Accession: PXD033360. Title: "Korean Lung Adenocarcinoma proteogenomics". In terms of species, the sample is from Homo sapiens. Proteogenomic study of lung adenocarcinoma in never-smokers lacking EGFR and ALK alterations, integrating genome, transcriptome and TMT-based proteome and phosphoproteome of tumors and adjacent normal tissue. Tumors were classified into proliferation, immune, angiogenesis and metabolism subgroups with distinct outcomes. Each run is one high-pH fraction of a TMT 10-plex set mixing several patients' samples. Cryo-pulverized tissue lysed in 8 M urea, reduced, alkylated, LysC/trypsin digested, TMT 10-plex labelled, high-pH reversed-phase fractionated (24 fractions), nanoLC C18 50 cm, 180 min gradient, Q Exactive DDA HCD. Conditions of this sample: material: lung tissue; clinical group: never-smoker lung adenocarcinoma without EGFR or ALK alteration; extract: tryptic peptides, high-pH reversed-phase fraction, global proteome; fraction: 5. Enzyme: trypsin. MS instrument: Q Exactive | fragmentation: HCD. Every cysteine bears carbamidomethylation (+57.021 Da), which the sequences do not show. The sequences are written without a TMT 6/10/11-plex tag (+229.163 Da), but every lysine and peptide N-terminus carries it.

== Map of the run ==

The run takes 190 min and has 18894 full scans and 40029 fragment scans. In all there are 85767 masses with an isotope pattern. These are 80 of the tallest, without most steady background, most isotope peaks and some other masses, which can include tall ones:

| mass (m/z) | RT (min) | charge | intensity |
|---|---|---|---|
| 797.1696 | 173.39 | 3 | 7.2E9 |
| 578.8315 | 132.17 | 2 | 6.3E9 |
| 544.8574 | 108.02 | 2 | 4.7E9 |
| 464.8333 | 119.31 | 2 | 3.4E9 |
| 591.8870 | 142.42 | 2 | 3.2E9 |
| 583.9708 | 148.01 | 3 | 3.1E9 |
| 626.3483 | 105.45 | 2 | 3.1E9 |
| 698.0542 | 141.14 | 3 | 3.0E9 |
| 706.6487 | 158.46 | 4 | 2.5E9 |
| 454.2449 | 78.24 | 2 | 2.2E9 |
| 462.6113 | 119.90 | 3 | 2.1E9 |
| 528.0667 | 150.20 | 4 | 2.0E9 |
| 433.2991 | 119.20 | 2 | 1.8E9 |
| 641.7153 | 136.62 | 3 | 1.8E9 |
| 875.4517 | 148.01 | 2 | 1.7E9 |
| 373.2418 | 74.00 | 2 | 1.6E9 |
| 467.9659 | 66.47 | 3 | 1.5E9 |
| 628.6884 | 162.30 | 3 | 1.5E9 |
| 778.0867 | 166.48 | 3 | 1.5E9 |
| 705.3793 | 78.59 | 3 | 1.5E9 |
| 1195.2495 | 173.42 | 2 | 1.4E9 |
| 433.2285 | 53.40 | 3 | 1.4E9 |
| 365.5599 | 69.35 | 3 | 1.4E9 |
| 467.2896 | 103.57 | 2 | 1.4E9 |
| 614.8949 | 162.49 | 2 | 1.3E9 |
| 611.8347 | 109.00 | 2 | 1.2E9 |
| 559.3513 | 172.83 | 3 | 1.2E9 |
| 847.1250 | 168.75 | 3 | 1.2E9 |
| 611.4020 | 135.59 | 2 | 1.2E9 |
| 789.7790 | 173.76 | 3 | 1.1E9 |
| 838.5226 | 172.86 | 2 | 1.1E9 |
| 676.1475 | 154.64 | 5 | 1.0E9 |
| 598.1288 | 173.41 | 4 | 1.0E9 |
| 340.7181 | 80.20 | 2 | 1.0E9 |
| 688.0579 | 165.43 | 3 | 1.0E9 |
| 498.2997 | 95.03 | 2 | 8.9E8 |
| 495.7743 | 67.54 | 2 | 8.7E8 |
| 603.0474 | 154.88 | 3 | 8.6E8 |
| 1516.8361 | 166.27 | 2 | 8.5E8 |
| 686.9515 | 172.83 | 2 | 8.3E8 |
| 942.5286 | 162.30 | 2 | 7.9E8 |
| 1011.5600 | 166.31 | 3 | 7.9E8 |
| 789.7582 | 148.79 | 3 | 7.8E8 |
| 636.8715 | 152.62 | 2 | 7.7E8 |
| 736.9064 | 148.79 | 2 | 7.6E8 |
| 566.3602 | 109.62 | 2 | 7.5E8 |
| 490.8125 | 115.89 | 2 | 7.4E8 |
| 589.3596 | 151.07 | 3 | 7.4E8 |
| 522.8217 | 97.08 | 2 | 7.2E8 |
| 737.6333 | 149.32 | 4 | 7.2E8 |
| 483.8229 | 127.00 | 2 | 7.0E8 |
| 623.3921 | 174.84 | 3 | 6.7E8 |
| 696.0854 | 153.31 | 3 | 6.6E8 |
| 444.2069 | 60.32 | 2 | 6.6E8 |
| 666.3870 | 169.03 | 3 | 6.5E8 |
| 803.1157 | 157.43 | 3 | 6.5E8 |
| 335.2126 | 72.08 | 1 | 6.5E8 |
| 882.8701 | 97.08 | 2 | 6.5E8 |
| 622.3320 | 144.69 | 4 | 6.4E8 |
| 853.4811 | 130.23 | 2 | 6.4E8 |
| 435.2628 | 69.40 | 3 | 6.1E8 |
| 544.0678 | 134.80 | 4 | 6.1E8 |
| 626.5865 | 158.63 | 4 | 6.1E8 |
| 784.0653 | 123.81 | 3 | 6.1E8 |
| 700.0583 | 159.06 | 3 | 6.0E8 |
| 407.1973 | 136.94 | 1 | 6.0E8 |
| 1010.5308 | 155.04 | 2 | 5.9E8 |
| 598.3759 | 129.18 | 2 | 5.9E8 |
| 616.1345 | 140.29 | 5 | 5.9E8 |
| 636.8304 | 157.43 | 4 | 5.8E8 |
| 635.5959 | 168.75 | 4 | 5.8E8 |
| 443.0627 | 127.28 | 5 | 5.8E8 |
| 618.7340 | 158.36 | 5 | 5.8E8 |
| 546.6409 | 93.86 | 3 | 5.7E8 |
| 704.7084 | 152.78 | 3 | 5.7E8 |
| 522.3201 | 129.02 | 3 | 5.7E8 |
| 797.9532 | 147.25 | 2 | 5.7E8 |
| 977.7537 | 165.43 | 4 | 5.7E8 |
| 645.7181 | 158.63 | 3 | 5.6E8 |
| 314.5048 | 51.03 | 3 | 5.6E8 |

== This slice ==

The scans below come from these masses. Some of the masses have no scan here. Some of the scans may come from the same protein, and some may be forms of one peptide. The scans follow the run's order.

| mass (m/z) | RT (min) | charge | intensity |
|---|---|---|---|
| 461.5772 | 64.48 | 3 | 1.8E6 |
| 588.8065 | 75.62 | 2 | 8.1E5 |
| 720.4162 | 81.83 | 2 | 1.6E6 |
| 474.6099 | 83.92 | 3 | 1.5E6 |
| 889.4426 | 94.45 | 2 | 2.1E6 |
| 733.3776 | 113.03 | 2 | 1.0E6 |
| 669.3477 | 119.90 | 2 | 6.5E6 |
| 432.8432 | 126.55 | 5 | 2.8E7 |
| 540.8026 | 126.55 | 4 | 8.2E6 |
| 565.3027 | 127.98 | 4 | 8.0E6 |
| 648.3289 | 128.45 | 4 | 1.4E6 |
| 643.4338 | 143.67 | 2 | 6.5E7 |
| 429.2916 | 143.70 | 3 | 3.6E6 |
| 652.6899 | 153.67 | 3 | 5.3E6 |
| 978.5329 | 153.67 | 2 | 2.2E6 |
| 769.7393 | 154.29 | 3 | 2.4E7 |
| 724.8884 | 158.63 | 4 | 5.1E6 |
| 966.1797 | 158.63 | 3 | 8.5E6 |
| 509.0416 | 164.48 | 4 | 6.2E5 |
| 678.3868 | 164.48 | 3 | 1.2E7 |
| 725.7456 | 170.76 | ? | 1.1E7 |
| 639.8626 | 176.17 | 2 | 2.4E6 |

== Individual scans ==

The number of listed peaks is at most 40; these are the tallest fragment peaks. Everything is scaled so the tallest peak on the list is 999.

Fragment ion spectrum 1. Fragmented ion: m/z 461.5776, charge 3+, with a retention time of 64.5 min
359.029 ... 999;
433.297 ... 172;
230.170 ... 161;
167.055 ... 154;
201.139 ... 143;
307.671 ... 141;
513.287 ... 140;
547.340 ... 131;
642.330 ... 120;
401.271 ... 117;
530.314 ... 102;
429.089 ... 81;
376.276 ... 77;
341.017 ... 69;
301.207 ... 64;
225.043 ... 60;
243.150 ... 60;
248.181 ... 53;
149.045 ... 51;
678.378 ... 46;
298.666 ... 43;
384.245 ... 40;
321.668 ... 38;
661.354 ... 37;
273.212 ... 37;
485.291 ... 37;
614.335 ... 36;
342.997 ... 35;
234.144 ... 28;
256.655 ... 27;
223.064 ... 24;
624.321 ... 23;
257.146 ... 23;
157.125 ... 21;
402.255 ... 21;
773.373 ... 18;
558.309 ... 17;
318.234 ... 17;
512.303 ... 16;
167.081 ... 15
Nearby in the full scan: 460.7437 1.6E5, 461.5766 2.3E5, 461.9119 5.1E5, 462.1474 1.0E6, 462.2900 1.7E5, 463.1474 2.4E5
Plausible peptides: unknown

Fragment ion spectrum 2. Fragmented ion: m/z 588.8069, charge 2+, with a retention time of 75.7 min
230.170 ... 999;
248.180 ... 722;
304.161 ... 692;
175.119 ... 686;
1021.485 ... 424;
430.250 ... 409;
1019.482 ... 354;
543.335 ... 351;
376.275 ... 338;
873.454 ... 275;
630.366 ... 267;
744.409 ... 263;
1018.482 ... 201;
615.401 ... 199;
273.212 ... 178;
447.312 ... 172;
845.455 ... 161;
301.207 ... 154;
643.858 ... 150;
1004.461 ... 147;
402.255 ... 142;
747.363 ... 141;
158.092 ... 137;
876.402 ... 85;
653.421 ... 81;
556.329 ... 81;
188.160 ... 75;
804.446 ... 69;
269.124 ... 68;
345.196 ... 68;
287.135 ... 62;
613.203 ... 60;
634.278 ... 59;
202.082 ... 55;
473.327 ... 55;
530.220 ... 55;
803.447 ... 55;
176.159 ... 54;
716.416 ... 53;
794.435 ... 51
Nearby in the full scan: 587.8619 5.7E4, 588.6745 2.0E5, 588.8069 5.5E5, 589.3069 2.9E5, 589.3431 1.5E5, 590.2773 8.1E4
Plausible peptides:
* AELSNEER: 99%
From: 14-3-3 protein zeta/delta (YWHAZ, P63104) (or a close relative)
Peak identities: 175.119: y1 +R, 304.161: y2 +E, 634.278: y5 +SNE, 747.363: y6 +L, 876.402: y7 +E, 301.207: b1 +A, 430.250: b2 +E, 543.335: b3 +L, 630.366: b4 +S, 744.409: b5 +N, 873.454: b6 +E, 158.092: y1-NH3, 287.135: y2-NH3, 530.220: y4-NH3, 273.212: a1, 402.255: a2, 716.416: a5, 845.455: a6, 202.082: SN internal, 230.170: cleaved tag

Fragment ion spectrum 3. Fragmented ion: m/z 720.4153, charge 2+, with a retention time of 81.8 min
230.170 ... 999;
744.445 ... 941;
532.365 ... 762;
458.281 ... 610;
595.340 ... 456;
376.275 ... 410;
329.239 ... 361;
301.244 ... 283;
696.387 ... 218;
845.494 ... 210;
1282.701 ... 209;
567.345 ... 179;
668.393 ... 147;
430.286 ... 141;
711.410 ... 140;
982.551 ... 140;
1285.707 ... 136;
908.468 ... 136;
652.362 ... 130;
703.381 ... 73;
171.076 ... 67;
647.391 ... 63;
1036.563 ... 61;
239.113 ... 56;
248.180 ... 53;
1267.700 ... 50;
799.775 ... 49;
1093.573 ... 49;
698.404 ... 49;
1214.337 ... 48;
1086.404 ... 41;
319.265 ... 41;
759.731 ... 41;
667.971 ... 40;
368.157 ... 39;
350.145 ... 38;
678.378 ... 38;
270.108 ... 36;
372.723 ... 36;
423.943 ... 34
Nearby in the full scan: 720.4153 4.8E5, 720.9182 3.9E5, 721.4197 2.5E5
Plausible peptides:
* VEHTPDGVK: 99%
From: Glycogen phosphorylase, brain form (PYGB, P11216)
Peak identities: 376.275: y1 +K, 532.365: y3 +GV, 647.391: y4 +D, 744.445: y5 +P, 372.723: y5²⁺, 845.494: y6 +T, 982.551: y7 +H, 329.239: b1 +V, 458.281: b2 +E, 595.340: b3 +H, 696.387: b4 +T, 908.468: b6 +PD, 1093.573: y8-H2O, 678.378: b4-H2O, 301.244: a1, 430.286: a2, 567.345: a3, 668.393: a4, 711.410: precursor-H2O²⁺, 239.113: HT internal, 270.108: PDG internal, 350.145: EHT-H2O internal, 368.157: EHT internal, 230.170: cleaved tag

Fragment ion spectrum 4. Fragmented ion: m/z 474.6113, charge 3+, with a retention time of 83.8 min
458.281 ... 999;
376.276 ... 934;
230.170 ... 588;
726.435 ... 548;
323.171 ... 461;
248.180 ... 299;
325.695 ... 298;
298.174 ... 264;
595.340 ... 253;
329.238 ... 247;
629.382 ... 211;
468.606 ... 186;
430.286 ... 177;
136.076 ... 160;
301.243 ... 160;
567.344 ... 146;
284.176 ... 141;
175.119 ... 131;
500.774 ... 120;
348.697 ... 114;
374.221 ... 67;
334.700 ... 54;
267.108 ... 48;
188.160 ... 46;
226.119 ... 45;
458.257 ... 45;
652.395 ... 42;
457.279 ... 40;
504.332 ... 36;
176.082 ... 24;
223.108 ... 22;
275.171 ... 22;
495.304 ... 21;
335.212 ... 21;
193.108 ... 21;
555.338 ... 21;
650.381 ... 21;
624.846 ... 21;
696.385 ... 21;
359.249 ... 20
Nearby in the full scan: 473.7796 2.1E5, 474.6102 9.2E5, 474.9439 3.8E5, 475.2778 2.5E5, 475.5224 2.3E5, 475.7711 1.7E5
Relative to scan 3, this peptide measures about 18.00 Da lighter. Shared peaks include that scan's b1, b2, b3, b4 and y1. Moved by the same mass: scan 3's y4 to 629.382, y5 to 726.435.
Plausible peptides:
* VEHTPD(-h2o)GVK: 85%
From: Glycogen phosphorylase, brain form (PYGB, P11216)
Peak identities: 376.276: y1 +K, 629.382: y4 +D(-h2o)GV, 726.435: y5 +P, 329.238: b1 +V, 458.281: b2 +E, 595.340: b3 +H, 298.174: b3²⁺, 696.385: b4 +T, 348.697: b4²⁺, 359.249: y1-NH3, 301.243: a1, 430.286: a2, 567.344: a3, 468.606: precursor-H2O³⁺, 267.108: EH internal, 230.170: cleaved tag

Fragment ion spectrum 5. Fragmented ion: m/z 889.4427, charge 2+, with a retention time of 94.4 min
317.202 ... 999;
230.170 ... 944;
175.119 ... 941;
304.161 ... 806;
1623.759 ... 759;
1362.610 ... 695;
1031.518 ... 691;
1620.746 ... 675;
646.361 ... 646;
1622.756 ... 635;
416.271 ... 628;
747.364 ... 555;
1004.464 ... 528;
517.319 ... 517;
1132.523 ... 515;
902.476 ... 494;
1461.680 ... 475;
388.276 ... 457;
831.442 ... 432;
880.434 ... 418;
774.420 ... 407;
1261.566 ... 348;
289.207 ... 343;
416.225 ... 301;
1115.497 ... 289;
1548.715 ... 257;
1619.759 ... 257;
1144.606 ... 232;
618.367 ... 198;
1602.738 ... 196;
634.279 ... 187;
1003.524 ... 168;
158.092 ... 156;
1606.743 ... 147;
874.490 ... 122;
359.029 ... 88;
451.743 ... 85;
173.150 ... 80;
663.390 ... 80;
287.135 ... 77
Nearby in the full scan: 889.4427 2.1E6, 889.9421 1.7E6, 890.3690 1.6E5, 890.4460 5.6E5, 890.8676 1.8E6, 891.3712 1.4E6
Compared with scan 2, this peptide measures about 601.27 Da heavier. Recurring here: scan 2's y1, y2, y5 and y6. Moved by the same mass: scan 2's b1 to 902.476 (b7 here), b2 to 1031.518 (b8 here), b3 to 1144.606 (b9 here).
Plausible peptides:
* SVTEQGAELSNEER: 99%
From: 14-3-3 protein zeta/delta (YWHAZ, P63104)
Peak identities: 175.119: y1 +R, 304.161: y2 +E, 634.279: y5 +SNE, 747.364: y6 +L, 1004.464: y9 +GAE, 1132.523: y10 +Q, 1261.566: y11 +E, 1362.610: y12 +T, 1461.680: y13 +V, 317.202: b1 +S, 416.271: b2 +V, 517.319: b3 +T, 646.361: b4 +E, 774.420: b5 +Q, 831.442: b6 +G, 902.476: b7 +A, 1031.518: b8 +E, 1144.606: b9 +L, 158.092: y1-NH3, 287.135: y2-NH3, 1115.497: y10-NH3, 289.207: a1, 388.276: a2, 618.367: a4, 1003.524: a8, 880.434: precursor-H2O²⁺, 230.170: cleaved tag

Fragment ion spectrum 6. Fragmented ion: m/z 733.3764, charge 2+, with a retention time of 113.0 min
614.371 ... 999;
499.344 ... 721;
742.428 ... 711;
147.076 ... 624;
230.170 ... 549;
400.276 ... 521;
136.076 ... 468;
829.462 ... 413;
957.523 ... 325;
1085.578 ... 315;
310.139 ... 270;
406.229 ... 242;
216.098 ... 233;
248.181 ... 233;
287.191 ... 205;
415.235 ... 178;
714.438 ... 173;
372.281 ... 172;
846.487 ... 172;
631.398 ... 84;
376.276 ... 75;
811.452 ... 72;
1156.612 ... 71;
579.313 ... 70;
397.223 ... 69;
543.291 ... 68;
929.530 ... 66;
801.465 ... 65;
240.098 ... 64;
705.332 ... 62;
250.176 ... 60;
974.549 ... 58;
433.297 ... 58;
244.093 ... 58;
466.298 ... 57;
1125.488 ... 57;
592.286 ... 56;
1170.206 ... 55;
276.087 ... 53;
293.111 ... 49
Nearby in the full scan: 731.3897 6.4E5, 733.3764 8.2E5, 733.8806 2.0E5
Plausible peptides:
* GIVDQSQQAYQ: 99%
From: 14-3-3 protein zeta/delta (YWHAZ, P63104)
Peak identities: 147.076: y1 +Q, 310.139: y2 +Y, 287.191: b1 +G, 400.276: b2 +I, 499.344: b3 +V, 614.371: b4 +D, 742.428: b5 +Q, 829.462: b6 +S, 957.523: b7 +Q, 1085.578: b8 +Q, 1156.612: b9 +A, 293.111: y2-NH3, 811.452: b6-H2O, 372.281: a2, 714.438: a5, 801.465: a6, 929.530: a7, 216.098: QS internal, 244.093: DQ internal, 136.076: Imm-Y, 230.170: cleaved tag

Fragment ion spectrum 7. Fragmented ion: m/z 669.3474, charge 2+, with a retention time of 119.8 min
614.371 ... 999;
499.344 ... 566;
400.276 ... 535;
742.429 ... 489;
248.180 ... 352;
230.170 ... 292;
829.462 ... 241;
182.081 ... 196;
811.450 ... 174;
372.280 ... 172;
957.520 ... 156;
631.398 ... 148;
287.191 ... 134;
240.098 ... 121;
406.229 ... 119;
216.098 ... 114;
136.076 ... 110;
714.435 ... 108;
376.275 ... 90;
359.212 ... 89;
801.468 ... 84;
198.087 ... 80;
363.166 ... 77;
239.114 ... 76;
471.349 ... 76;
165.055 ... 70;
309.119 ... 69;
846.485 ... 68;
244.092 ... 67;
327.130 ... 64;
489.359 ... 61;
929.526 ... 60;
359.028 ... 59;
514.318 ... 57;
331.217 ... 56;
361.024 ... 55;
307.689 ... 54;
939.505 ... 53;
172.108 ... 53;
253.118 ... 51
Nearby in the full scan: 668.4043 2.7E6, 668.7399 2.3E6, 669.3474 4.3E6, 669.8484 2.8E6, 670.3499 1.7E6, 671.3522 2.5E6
Relative to scan 6, this peptide measures about 128.06 Da lighter. Recurring here: that scan's b1, b2, b3, b4, b5, b6 and b7. Shifted by that mass: scan 6's y2 to 182.081 (y1 here).
Plausible peptides:
* GIVDQSQQAY: 99%
From: 14-3-3 protein zeta/delta (YWHAZ, P63104)
Peak identities: 182.081: y1 +Y, 253.118: y2 +A, 287.191: b1 +G, 400.276: b2 +I, 499.344: b3 +V, 614.371: b4 +D, 742.429: b5 +Q, 829.462: b6 +S, 957.520: b7 +Q, 363.166: y3-H2O, 811.450: b6-H2O, 939.505: b7-H2O, 372.280: a2, 471.349: a3, 714.435: a5, 801.468: a6, 929.526: a7, 198.087: QS-H2O internal, 216.098: QS internal, 244.092: DQ internal, 136.076: Imm-Y, 230.170: cleaved tag

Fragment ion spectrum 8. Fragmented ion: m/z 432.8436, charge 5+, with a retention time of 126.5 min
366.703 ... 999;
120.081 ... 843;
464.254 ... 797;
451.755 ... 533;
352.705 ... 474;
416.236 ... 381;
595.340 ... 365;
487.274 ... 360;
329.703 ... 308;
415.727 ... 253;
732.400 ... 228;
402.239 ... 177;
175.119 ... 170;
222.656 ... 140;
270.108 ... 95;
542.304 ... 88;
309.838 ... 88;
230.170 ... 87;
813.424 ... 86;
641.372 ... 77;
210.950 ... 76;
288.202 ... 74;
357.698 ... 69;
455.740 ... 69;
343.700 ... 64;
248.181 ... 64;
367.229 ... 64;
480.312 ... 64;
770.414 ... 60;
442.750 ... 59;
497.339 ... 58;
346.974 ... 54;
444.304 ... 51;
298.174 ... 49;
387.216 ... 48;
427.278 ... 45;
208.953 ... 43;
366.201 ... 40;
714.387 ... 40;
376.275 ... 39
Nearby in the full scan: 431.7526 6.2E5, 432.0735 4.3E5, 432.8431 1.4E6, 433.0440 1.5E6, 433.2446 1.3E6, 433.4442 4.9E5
Plausible peptides:
* HLDHVAALFPGDVDRLR: 99%
From: Glycogen phosphorylase, brain form (PYGB, P11216)
Peak identities: 175.119: y1 +R, 288.202: y2 +L, 444.304: y3 +R, 222.656: y3²⁺, 329.703: y5²⁺ +VD, 387.216: y6²⁺ +D, 415.727: y7²⁺ +G, 464.254: y8²⁺ +P, 309.838: y8³⁺, 367.229: b1 +H, 480.312: b2 +L, 595.340: b3 +D, 298.174: b3²⁺, 732.400: b4 +H, 366.703: b4²⁺, 416.236: b5²⁺ +V, 451.755: b6²⁺ +A, 487.274: b7²⁺ +A, 427.278: y3-NH3, 542.304: y4-NH3, 641.372: y5-NH3, 813.424: y7-NH3, 455.740: y8-NH3²⁺, 714.387: b4-H2O, 357.698: b4-H2O²⁺, 442.750: b6-H2O²⁺, 270.108: PGD internal, 120.081: Imm-F, 230.170: cleaved tag

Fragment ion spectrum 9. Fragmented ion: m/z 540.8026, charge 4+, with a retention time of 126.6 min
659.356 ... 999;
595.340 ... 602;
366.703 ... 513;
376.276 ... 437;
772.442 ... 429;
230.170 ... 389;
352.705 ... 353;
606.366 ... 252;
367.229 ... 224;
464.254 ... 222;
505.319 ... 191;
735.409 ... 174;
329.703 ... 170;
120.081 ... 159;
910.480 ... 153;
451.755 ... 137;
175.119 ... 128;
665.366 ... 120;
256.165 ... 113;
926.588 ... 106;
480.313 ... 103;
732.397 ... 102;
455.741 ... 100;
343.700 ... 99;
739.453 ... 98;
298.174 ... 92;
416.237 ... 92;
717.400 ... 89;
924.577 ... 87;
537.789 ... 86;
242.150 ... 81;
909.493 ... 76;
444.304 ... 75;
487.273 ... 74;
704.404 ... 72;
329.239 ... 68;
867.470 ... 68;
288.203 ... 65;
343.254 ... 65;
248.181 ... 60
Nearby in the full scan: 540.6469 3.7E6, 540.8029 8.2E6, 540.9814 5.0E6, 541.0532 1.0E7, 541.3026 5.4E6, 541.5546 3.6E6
The same neutral mass as scan 8, in a different charge state and at about the same time. Recurring here: scan 8's b5²⁺, b6²⁺, b7²⁺, y1, y2, y3, y5²⁺ and y8²⁺.
Plausible peptides:
* HLDHVAALFPGDVDRLR: 99%
From: Glycogen phosphorylase, brain form (PYGB, P11216)
Peak identities: 175.119: y1 +R, 288.203: y2 +L, 444.304: y3 +R, 329.703: y5²⁺ +VD, 464.254: y8²⁺ +PGD, 537.789: y9²⁺ +F, 665.366: y12²⁺ +AAL, 367.229: b1 +H, 480.313: b2 +L, 595.340: b3 +D, 298.174: b3²⁺, 732.397: b4 +H, 366.703: b4²⁺, 416.237: b5²⁺ +V, 451.755: b6²⁺ +A, 487.273: b7²⁺ +A, 909.493: y8-H2O, 910.480: y8-NH3, 455.741: y8-NH3²⁺, 704.404: a4, 242.150: VAA internal, 256.165: AAL internal, 120.081: Imm-F, 230.170: cleaved tag

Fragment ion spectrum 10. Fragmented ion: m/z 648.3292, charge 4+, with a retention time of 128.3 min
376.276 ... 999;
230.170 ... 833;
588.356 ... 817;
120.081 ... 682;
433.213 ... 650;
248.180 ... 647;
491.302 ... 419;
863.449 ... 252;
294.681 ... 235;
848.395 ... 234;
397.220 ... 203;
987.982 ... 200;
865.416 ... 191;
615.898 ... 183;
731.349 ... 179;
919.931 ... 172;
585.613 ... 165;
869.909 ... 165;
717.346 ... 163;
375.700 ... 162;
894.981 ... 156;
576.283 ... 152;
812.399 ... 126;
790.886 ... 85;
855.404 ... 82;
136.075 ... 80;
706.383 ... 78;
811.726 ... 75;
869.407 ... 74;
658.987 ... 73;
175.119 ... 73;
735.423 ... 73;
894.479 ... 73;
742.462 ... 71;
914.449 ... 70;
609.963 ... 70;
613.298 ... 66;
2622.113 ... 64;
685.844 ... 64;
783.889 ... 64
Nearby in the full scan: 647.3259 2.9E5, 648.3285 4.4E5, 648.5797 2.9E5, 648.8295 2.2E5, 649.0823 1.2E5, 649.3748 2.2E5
Plausible peptides:
* FGCRDPVRTCFETFPDK: 90%
From: Glycogen phosphorylase, brain form (PYGB, P11216)
Peak identities: 376.276: y1 +K, 491.302: y2 +D, 588.356: y3 +P, 294.681: y3²⁺, 735.423: y4 +F, 863.449: y12²⁺, 375.700: b4²⁺, 865.416: b5 +D, 433.213: b5²⁺, 585.613: b12³⁺, 576.283: b3-H2O, 848.395: b5-NH3, 731.349: b10-NH3²⁺, 869.407: b12-NH3²⁺, 919.931: b13-NH3²⁺, 120.081: Imm-F, 230.170: cleaved tag

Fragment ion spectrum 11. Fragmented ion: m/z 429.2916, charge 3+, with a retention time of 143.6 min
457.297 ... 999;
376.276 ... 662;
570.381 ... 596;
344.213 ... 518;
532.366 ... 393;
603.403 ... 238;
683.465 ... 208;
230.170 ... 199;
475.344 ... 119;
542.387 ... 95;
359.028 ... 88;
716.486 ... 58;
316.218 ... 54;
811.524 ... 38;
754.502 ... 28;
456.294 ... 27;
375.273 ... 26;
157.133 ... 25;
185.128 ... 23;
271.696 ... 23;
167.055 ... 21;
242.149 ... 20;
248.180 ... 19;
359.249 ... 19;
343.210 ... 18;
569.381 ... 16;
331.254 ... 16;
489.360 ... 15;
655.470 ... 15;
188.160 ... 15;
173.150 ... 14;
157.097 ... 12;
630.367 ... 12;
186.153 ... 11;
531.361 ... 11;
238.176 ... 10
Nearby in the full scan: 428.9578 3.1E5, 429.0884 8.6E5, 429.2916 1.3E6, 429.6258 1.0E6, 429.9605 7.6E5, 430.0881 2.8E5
Plausible peptides:
* NLILAGVK: 99%
From: SUMO-activating enzyme subunit 1 (SAE1, Q9UBE0)
Peak identities: 376.276: y1 +K, 475.344: y2 +V, 238.176: y2²⁺, 532.366: y3 +G, 603.403: y4 +A, 716.486: y5 +L, 344.213: b1 +N, 457.297: b2 +L, 570.381: b3 +I, 683.465: b4 +L, 754.502: b5 +A, 811.524: b6 +G, 359.249: y1-NH3, 316.218: a1, 542.387: a3, 655.470: a4, 157.097: GV internal, 157.133: LA-CO internal, 185.128: LA internal, 242.149: LAG internal, 230.170: cleaved tag

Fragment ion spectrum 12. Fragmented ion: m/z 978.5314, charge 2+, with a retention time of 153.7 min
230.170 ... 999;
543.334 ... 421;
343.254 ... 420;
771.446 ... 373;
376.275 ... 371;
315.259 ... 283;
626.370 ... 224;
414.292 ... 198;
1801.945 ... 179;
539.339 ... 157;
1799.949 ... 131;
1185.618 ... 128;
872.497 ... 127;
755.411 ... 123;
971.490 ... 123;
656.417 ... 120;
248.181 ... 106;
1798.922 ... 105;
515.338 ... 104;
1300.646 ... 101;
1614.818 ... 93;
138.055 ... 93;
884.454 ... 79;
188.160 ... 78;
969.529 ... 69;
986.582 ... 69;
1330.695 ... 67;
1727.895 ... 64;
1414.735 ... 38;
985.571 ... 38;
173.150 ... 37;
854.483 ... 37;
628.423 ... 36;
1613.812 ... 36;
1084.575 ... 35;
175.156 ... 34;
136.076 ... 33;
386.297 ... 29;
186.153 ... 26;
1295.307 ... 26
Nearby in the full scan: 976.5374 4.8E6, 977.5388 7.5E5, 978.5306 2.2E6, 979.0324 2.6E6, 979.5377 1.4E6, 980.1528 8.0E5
Plausible peptides:
* IAELDTLSEESYK: 99%
From: 14-3-3 protein zeta/delta (YWHAZ, P63104) (or a close relative)
Peak identities: 376.275: y1 +K, 539.339: y2 +Y, 626.370: y3 +S, 755.411: y4 +E, 884.454: y5 +E, 971.490: y6 +S, 1084.575: y7 +L, 1185.618: y8 +T, 1300.646: y9 +D, 1613.812: y12 +AEL, 343.254: b1 +I, 414.292: b2 +A, 543.334: b3 +E, 656.417: b4 +L, 771.446: b5 +D, 872.497: b6 +T, 985.571: b7 +L, 1330.695: b10 +SEE, 854.483: b6-H2O, 315.259: a1, 386.297: a2, 515.338: a3, 628.423: a4, 969.529: precursor-H2O²⁺, 136.076: Imm-Y, 230.170: cleaved tag

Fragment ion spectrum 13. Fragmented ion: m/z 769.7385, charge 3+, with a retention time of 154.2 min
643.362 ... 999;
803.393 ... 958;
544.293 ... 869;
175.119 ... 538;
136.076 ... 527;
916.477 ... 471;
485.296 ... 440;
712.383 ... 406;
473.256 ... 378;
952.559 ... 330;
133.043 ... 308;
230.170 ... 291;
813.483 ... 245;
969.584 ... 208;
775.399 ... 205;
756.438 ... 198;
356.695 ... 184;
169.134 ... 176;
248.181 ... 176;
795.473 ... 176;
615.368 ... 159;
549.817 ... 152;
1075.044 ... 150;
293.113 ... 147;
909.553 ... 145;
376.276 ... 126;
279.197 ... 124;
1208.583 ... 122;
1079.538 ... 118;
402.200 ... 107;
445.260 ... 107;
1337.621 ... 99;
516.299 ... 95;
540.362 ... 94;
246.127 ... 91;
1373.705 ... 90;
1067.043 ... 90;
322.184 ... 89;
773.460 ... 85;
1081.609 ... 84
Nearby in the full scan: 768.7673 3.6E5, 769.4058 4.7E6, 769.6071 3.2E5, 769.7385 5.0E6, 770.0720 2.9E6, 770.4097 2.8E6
Plausible peptides:
* GGEAVCLYEEPVSELLRR with an M+1 precursor: 99%
From: Beta-mannosidase (MANBA, O00462)
Peak identities: 175.119: y1 +R, 279.197: y4²⁺ +LLR, 773.460: y6 +SE, 969.584: y8 +PV, 485.296: y8²⁺, 549.817: y9²⁺ +E, 473.256: b3 +GGE, 544.293: b4 +A, 643.362: b5 +V, 803.393: b6 +C, 916.477: b7 +L, 1079.538: b8 +Y, 1208.583: b9 +E, 1337.621: b10 +E, 540.362: y4-NH3, 756.438: y6-NH3, 952.559: y8-NH3, 1081.609: y9-NH3, 1373.705: y11-NH3, 445.260: a3, 516.299: a4, 615.368: a5, 775.399: a6, 293.113: YE internal, 133.043: Imm-C(cam), 136.076: Imm-Y, 230.170: cleaved tag

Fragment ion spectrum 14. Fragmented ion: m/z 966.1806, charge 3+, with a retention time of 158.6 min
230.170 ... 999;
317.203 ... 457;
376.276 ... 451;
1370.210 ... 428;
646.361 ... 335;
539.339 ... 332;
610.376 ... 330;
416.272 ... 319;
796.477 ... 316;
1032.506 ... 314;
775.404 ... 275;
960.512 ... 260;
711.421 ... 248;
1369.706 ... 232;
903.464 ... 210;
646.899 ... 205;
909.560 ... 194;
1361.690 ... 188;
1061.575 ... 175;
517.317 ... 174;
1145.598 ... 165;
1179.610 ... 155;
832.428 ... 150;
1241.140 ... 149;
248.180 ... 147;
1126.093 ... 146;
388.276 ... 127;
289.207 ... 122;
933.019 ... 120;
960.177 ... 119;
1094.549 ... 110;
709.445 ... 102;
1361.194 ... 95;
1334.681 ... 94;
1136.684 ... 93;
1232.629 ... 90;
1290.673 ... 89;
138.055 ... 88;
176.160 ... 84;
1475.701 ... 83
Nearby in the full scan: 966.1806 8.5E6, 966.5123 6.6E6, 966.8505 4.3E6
Compared with scan 5, this peptide measures about 1118.65 Da heavier. The peaks in common include scan 5's b1, b2, b3 and b4.
Plausible peptides:
* SVTEQ(deam)GAELSNEERNLLSVAYK: 99%
From: 14-3-3 protein zeta/delta (YWHAZ, P63104)
Peak identities: 376.276: y1 +K, 539.339: y2 +Y, 610.376: y3 +A, 709.445: y4 +V, 796.477: y5 +S, 909.560: y6 +L, 1136.684: y8 +NL, 646.899: y9²⁺ +R, 711.421: y10²⁺ +E, 933.019: y14²⁺, 1061.575: y17²⁺ +GAE, 1126.093: y18²⁺ +Q(deam), 1241.140: y20²⁺ +TE, 1290.673: y21²⁺ +V, 317.203: b1 +S, 416.272: b2 +V, 517.317: b3 +T, 646.361: b4 +E, 775.404: b5 +Q(deam), 832.428: b6 +G, 903.464: b7 +A, 1032.506: b8 +E, 1145.598: b9 +L, 1232.629: b10 +S, 1475.701: b12 +NE, 1094.549: b18²⁺, 1179.610: b20²⁺ +VA, 289.207: a1, 388.276: a2, 960.177: precursor-H2O³⁺, 960.512: precursor-NH3³⁺, 230.170: cleaved tag

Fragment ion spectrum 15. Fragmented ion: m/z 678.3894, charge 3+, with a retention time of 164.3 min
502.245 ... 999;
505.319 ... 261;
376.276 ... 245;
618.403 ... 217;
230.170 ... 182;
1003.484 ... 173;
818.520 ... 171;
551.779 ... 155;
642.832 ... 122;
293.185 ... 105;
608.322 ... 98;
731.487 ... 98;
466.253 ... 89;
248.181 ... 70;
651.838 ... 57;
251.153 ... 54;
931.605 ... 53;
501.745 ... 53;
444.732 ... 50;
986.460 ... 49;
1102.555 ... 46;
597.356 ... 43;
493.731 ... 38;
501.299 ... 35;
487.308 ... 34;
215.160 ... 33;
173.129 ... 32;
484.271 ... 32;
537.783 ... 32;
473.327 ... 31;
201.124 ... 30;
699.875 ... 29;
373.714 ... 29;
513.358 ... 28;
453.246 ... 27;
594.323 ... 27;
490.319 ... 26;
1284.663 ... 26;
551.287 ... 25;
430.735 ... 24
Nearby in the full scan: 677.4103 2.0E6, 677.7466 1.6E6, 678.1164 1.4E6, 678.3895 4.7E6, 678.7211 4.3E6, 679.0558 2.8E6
Plausible peptides:
* RDICNDVLSLLEK: 99%
From: 14-3-3 protein zeta/delta (YWHAZ, P63104)
Peak identities: 376.276: y1 +K, 505.319: y2 +E, 618.403: y3 +L, 731.487: y4 +L, 818.520: y5 +S, 931.605: y6 +L, 501.299: b2 +RD, 251.153: b2²⁺, 444.732: b5²⁺ +ICN, 1003.484: b6 +D, 502.245: b6²⁺, 1102.555: b7 +V, 551.779: b7²⁺, 608.322: b8²⁺ +L, 651.838: b9²⁺ +S, 487.308: y2-H2O, 484.271: b2-NH3, 597.356: b3-NH3, 986.460: b6-NH3, 493.731: b6-NH3²⁺, 1284.663: b9-H2O, 642.832: b9-H2O²⁺, 173.129: LS-CO internal, 201.124: LS internal, 230.170: cleaved tag

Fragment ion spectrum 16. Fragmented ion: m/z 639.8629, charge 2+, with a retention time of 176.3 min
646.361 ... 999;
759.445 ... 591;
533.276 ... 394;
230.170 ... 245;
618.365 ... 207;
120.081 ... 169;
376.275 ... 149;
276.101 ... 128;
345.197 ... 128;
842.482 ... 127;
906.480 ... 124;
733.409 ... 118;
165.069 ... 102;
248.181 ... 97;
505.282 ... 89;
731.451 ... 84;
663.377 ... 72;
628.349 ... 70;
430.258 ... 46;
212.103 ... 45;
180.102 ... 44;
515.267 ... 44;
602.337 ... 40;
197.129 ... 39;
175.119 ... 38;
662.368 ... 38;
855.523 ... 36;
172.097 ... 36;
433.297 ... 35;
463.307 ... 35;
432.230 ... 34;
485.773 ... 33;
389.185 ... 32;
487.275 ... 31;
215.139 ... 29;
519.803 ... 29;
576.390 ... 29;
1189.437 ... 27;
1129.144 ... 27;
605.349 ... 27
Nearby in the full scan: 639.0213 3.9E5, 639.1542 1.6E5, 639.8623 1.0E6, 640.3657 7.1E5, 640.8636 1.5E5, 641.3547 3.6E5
Plausible peptides:
* DSTLIM(ox)QLL: 99%
From: 14-3-3 protein zeta/delta (YWHAZ, P63104) (or a close relative)
Peak identities: 345.197: b1 +D, 432.230: b2 +S, 533.276: b3 +T, 646.361: b4 +L, 759.445: b5 +I, 906.480: b6 +M(ox), 515.267: b3-H2O, 628.349: b4-H2O, 842.482: b6-CH4SO, 505.282: a3, 618.365: a4, 731.451: a5, 197.129: TL-H2O internal, 215.139: TL internal, 276.101: M(ox)Q internal, 389.185: IM(ox)Q internal, 230.170: cleaved tag

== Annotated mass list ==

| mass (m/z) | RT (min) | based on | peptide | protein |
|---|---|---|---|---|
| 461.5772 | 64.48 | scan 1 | unknown | - |
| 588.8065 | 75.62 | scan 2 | AELSNEER | YWHAZ (or a close relative) |
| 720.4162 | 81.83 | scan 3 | VEHTPDGVK | PYGB |
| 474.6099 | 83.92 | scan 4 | VEHTPD(-h2o)GVK | PYGB |
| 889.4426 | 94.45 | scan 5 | SVTEQGAELSNEER | YWHAZ |
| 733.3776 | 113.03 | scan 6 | GIVDQSQQAYQ | YWHAZ |
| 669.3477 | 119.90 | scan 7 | GIVDQSQQAY | YWHAZ |
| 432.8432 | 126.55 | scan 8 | HLDHVAALFPGDVDRLR | PYGB |
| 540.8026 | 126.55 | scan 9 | HLDHVAALFPGDVDRLR | PYGB |
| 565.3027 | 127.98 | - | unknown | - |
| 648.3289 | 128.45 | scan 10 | FGCRDPVRTCFETFPDK | PYGB |
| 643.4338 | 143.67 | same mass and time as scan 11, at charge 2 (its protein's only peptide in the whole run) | NLILAGVK | SAE1 (rests on one peptide) |
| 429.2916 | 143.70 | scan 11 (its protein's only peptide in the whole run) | NLILAGVK | SAE1 (rests on one peptide) |
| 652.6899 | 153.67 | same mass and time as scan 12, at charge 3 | IAELDTLSEESYK | YWHAZ (or a close relative) |
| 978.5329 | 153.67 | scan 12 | IAELDTLSEESYK | YWHAZ (or a close relative) |
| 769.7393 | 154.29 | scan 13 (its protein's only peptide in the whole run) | GGEAVCLYEEPVSELLRR with an M+1 precursor | MANBA (rests on one peptide) |
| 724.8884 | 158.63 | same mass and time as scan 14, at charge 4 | SVTEQ(deam)GAELSNEERNLLSVAYK | YWHAZ |
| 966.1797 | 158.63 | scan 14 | SVTEQ(deam)GAELSNEERNLLSVAYK | YWHAZ |
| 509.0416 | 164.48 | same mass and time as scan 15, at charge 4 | RDICNDVLSLLEK | YWHAZ |
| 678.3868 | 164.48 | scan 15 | RDICNDVLSLLEK | YWHAZ |
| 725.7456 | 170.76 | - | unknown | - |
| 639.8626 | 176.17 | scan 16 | DSTLIM(ox)QLL | YWHAZ (or a close relative) |

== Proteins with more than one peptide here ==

- Scans 2, 5, 6, 7, 12, 14, 15 and 16: 8 peptides of 14-3-3 protein zeta/delta (YWHAZ, P63104). These scans cover residues 28-49, 91-103, 140-150 and 200-221 of its 245 residues. 3 of the peptides could also come from a close relative.
- Scans 3, 4, 8, 9 and 10: 3 peptides of Glycogen phosphorylase, brain form (PYGB, P11216). These scans cover residues 207-215, 317-333 and 411-427 of its 843 residues.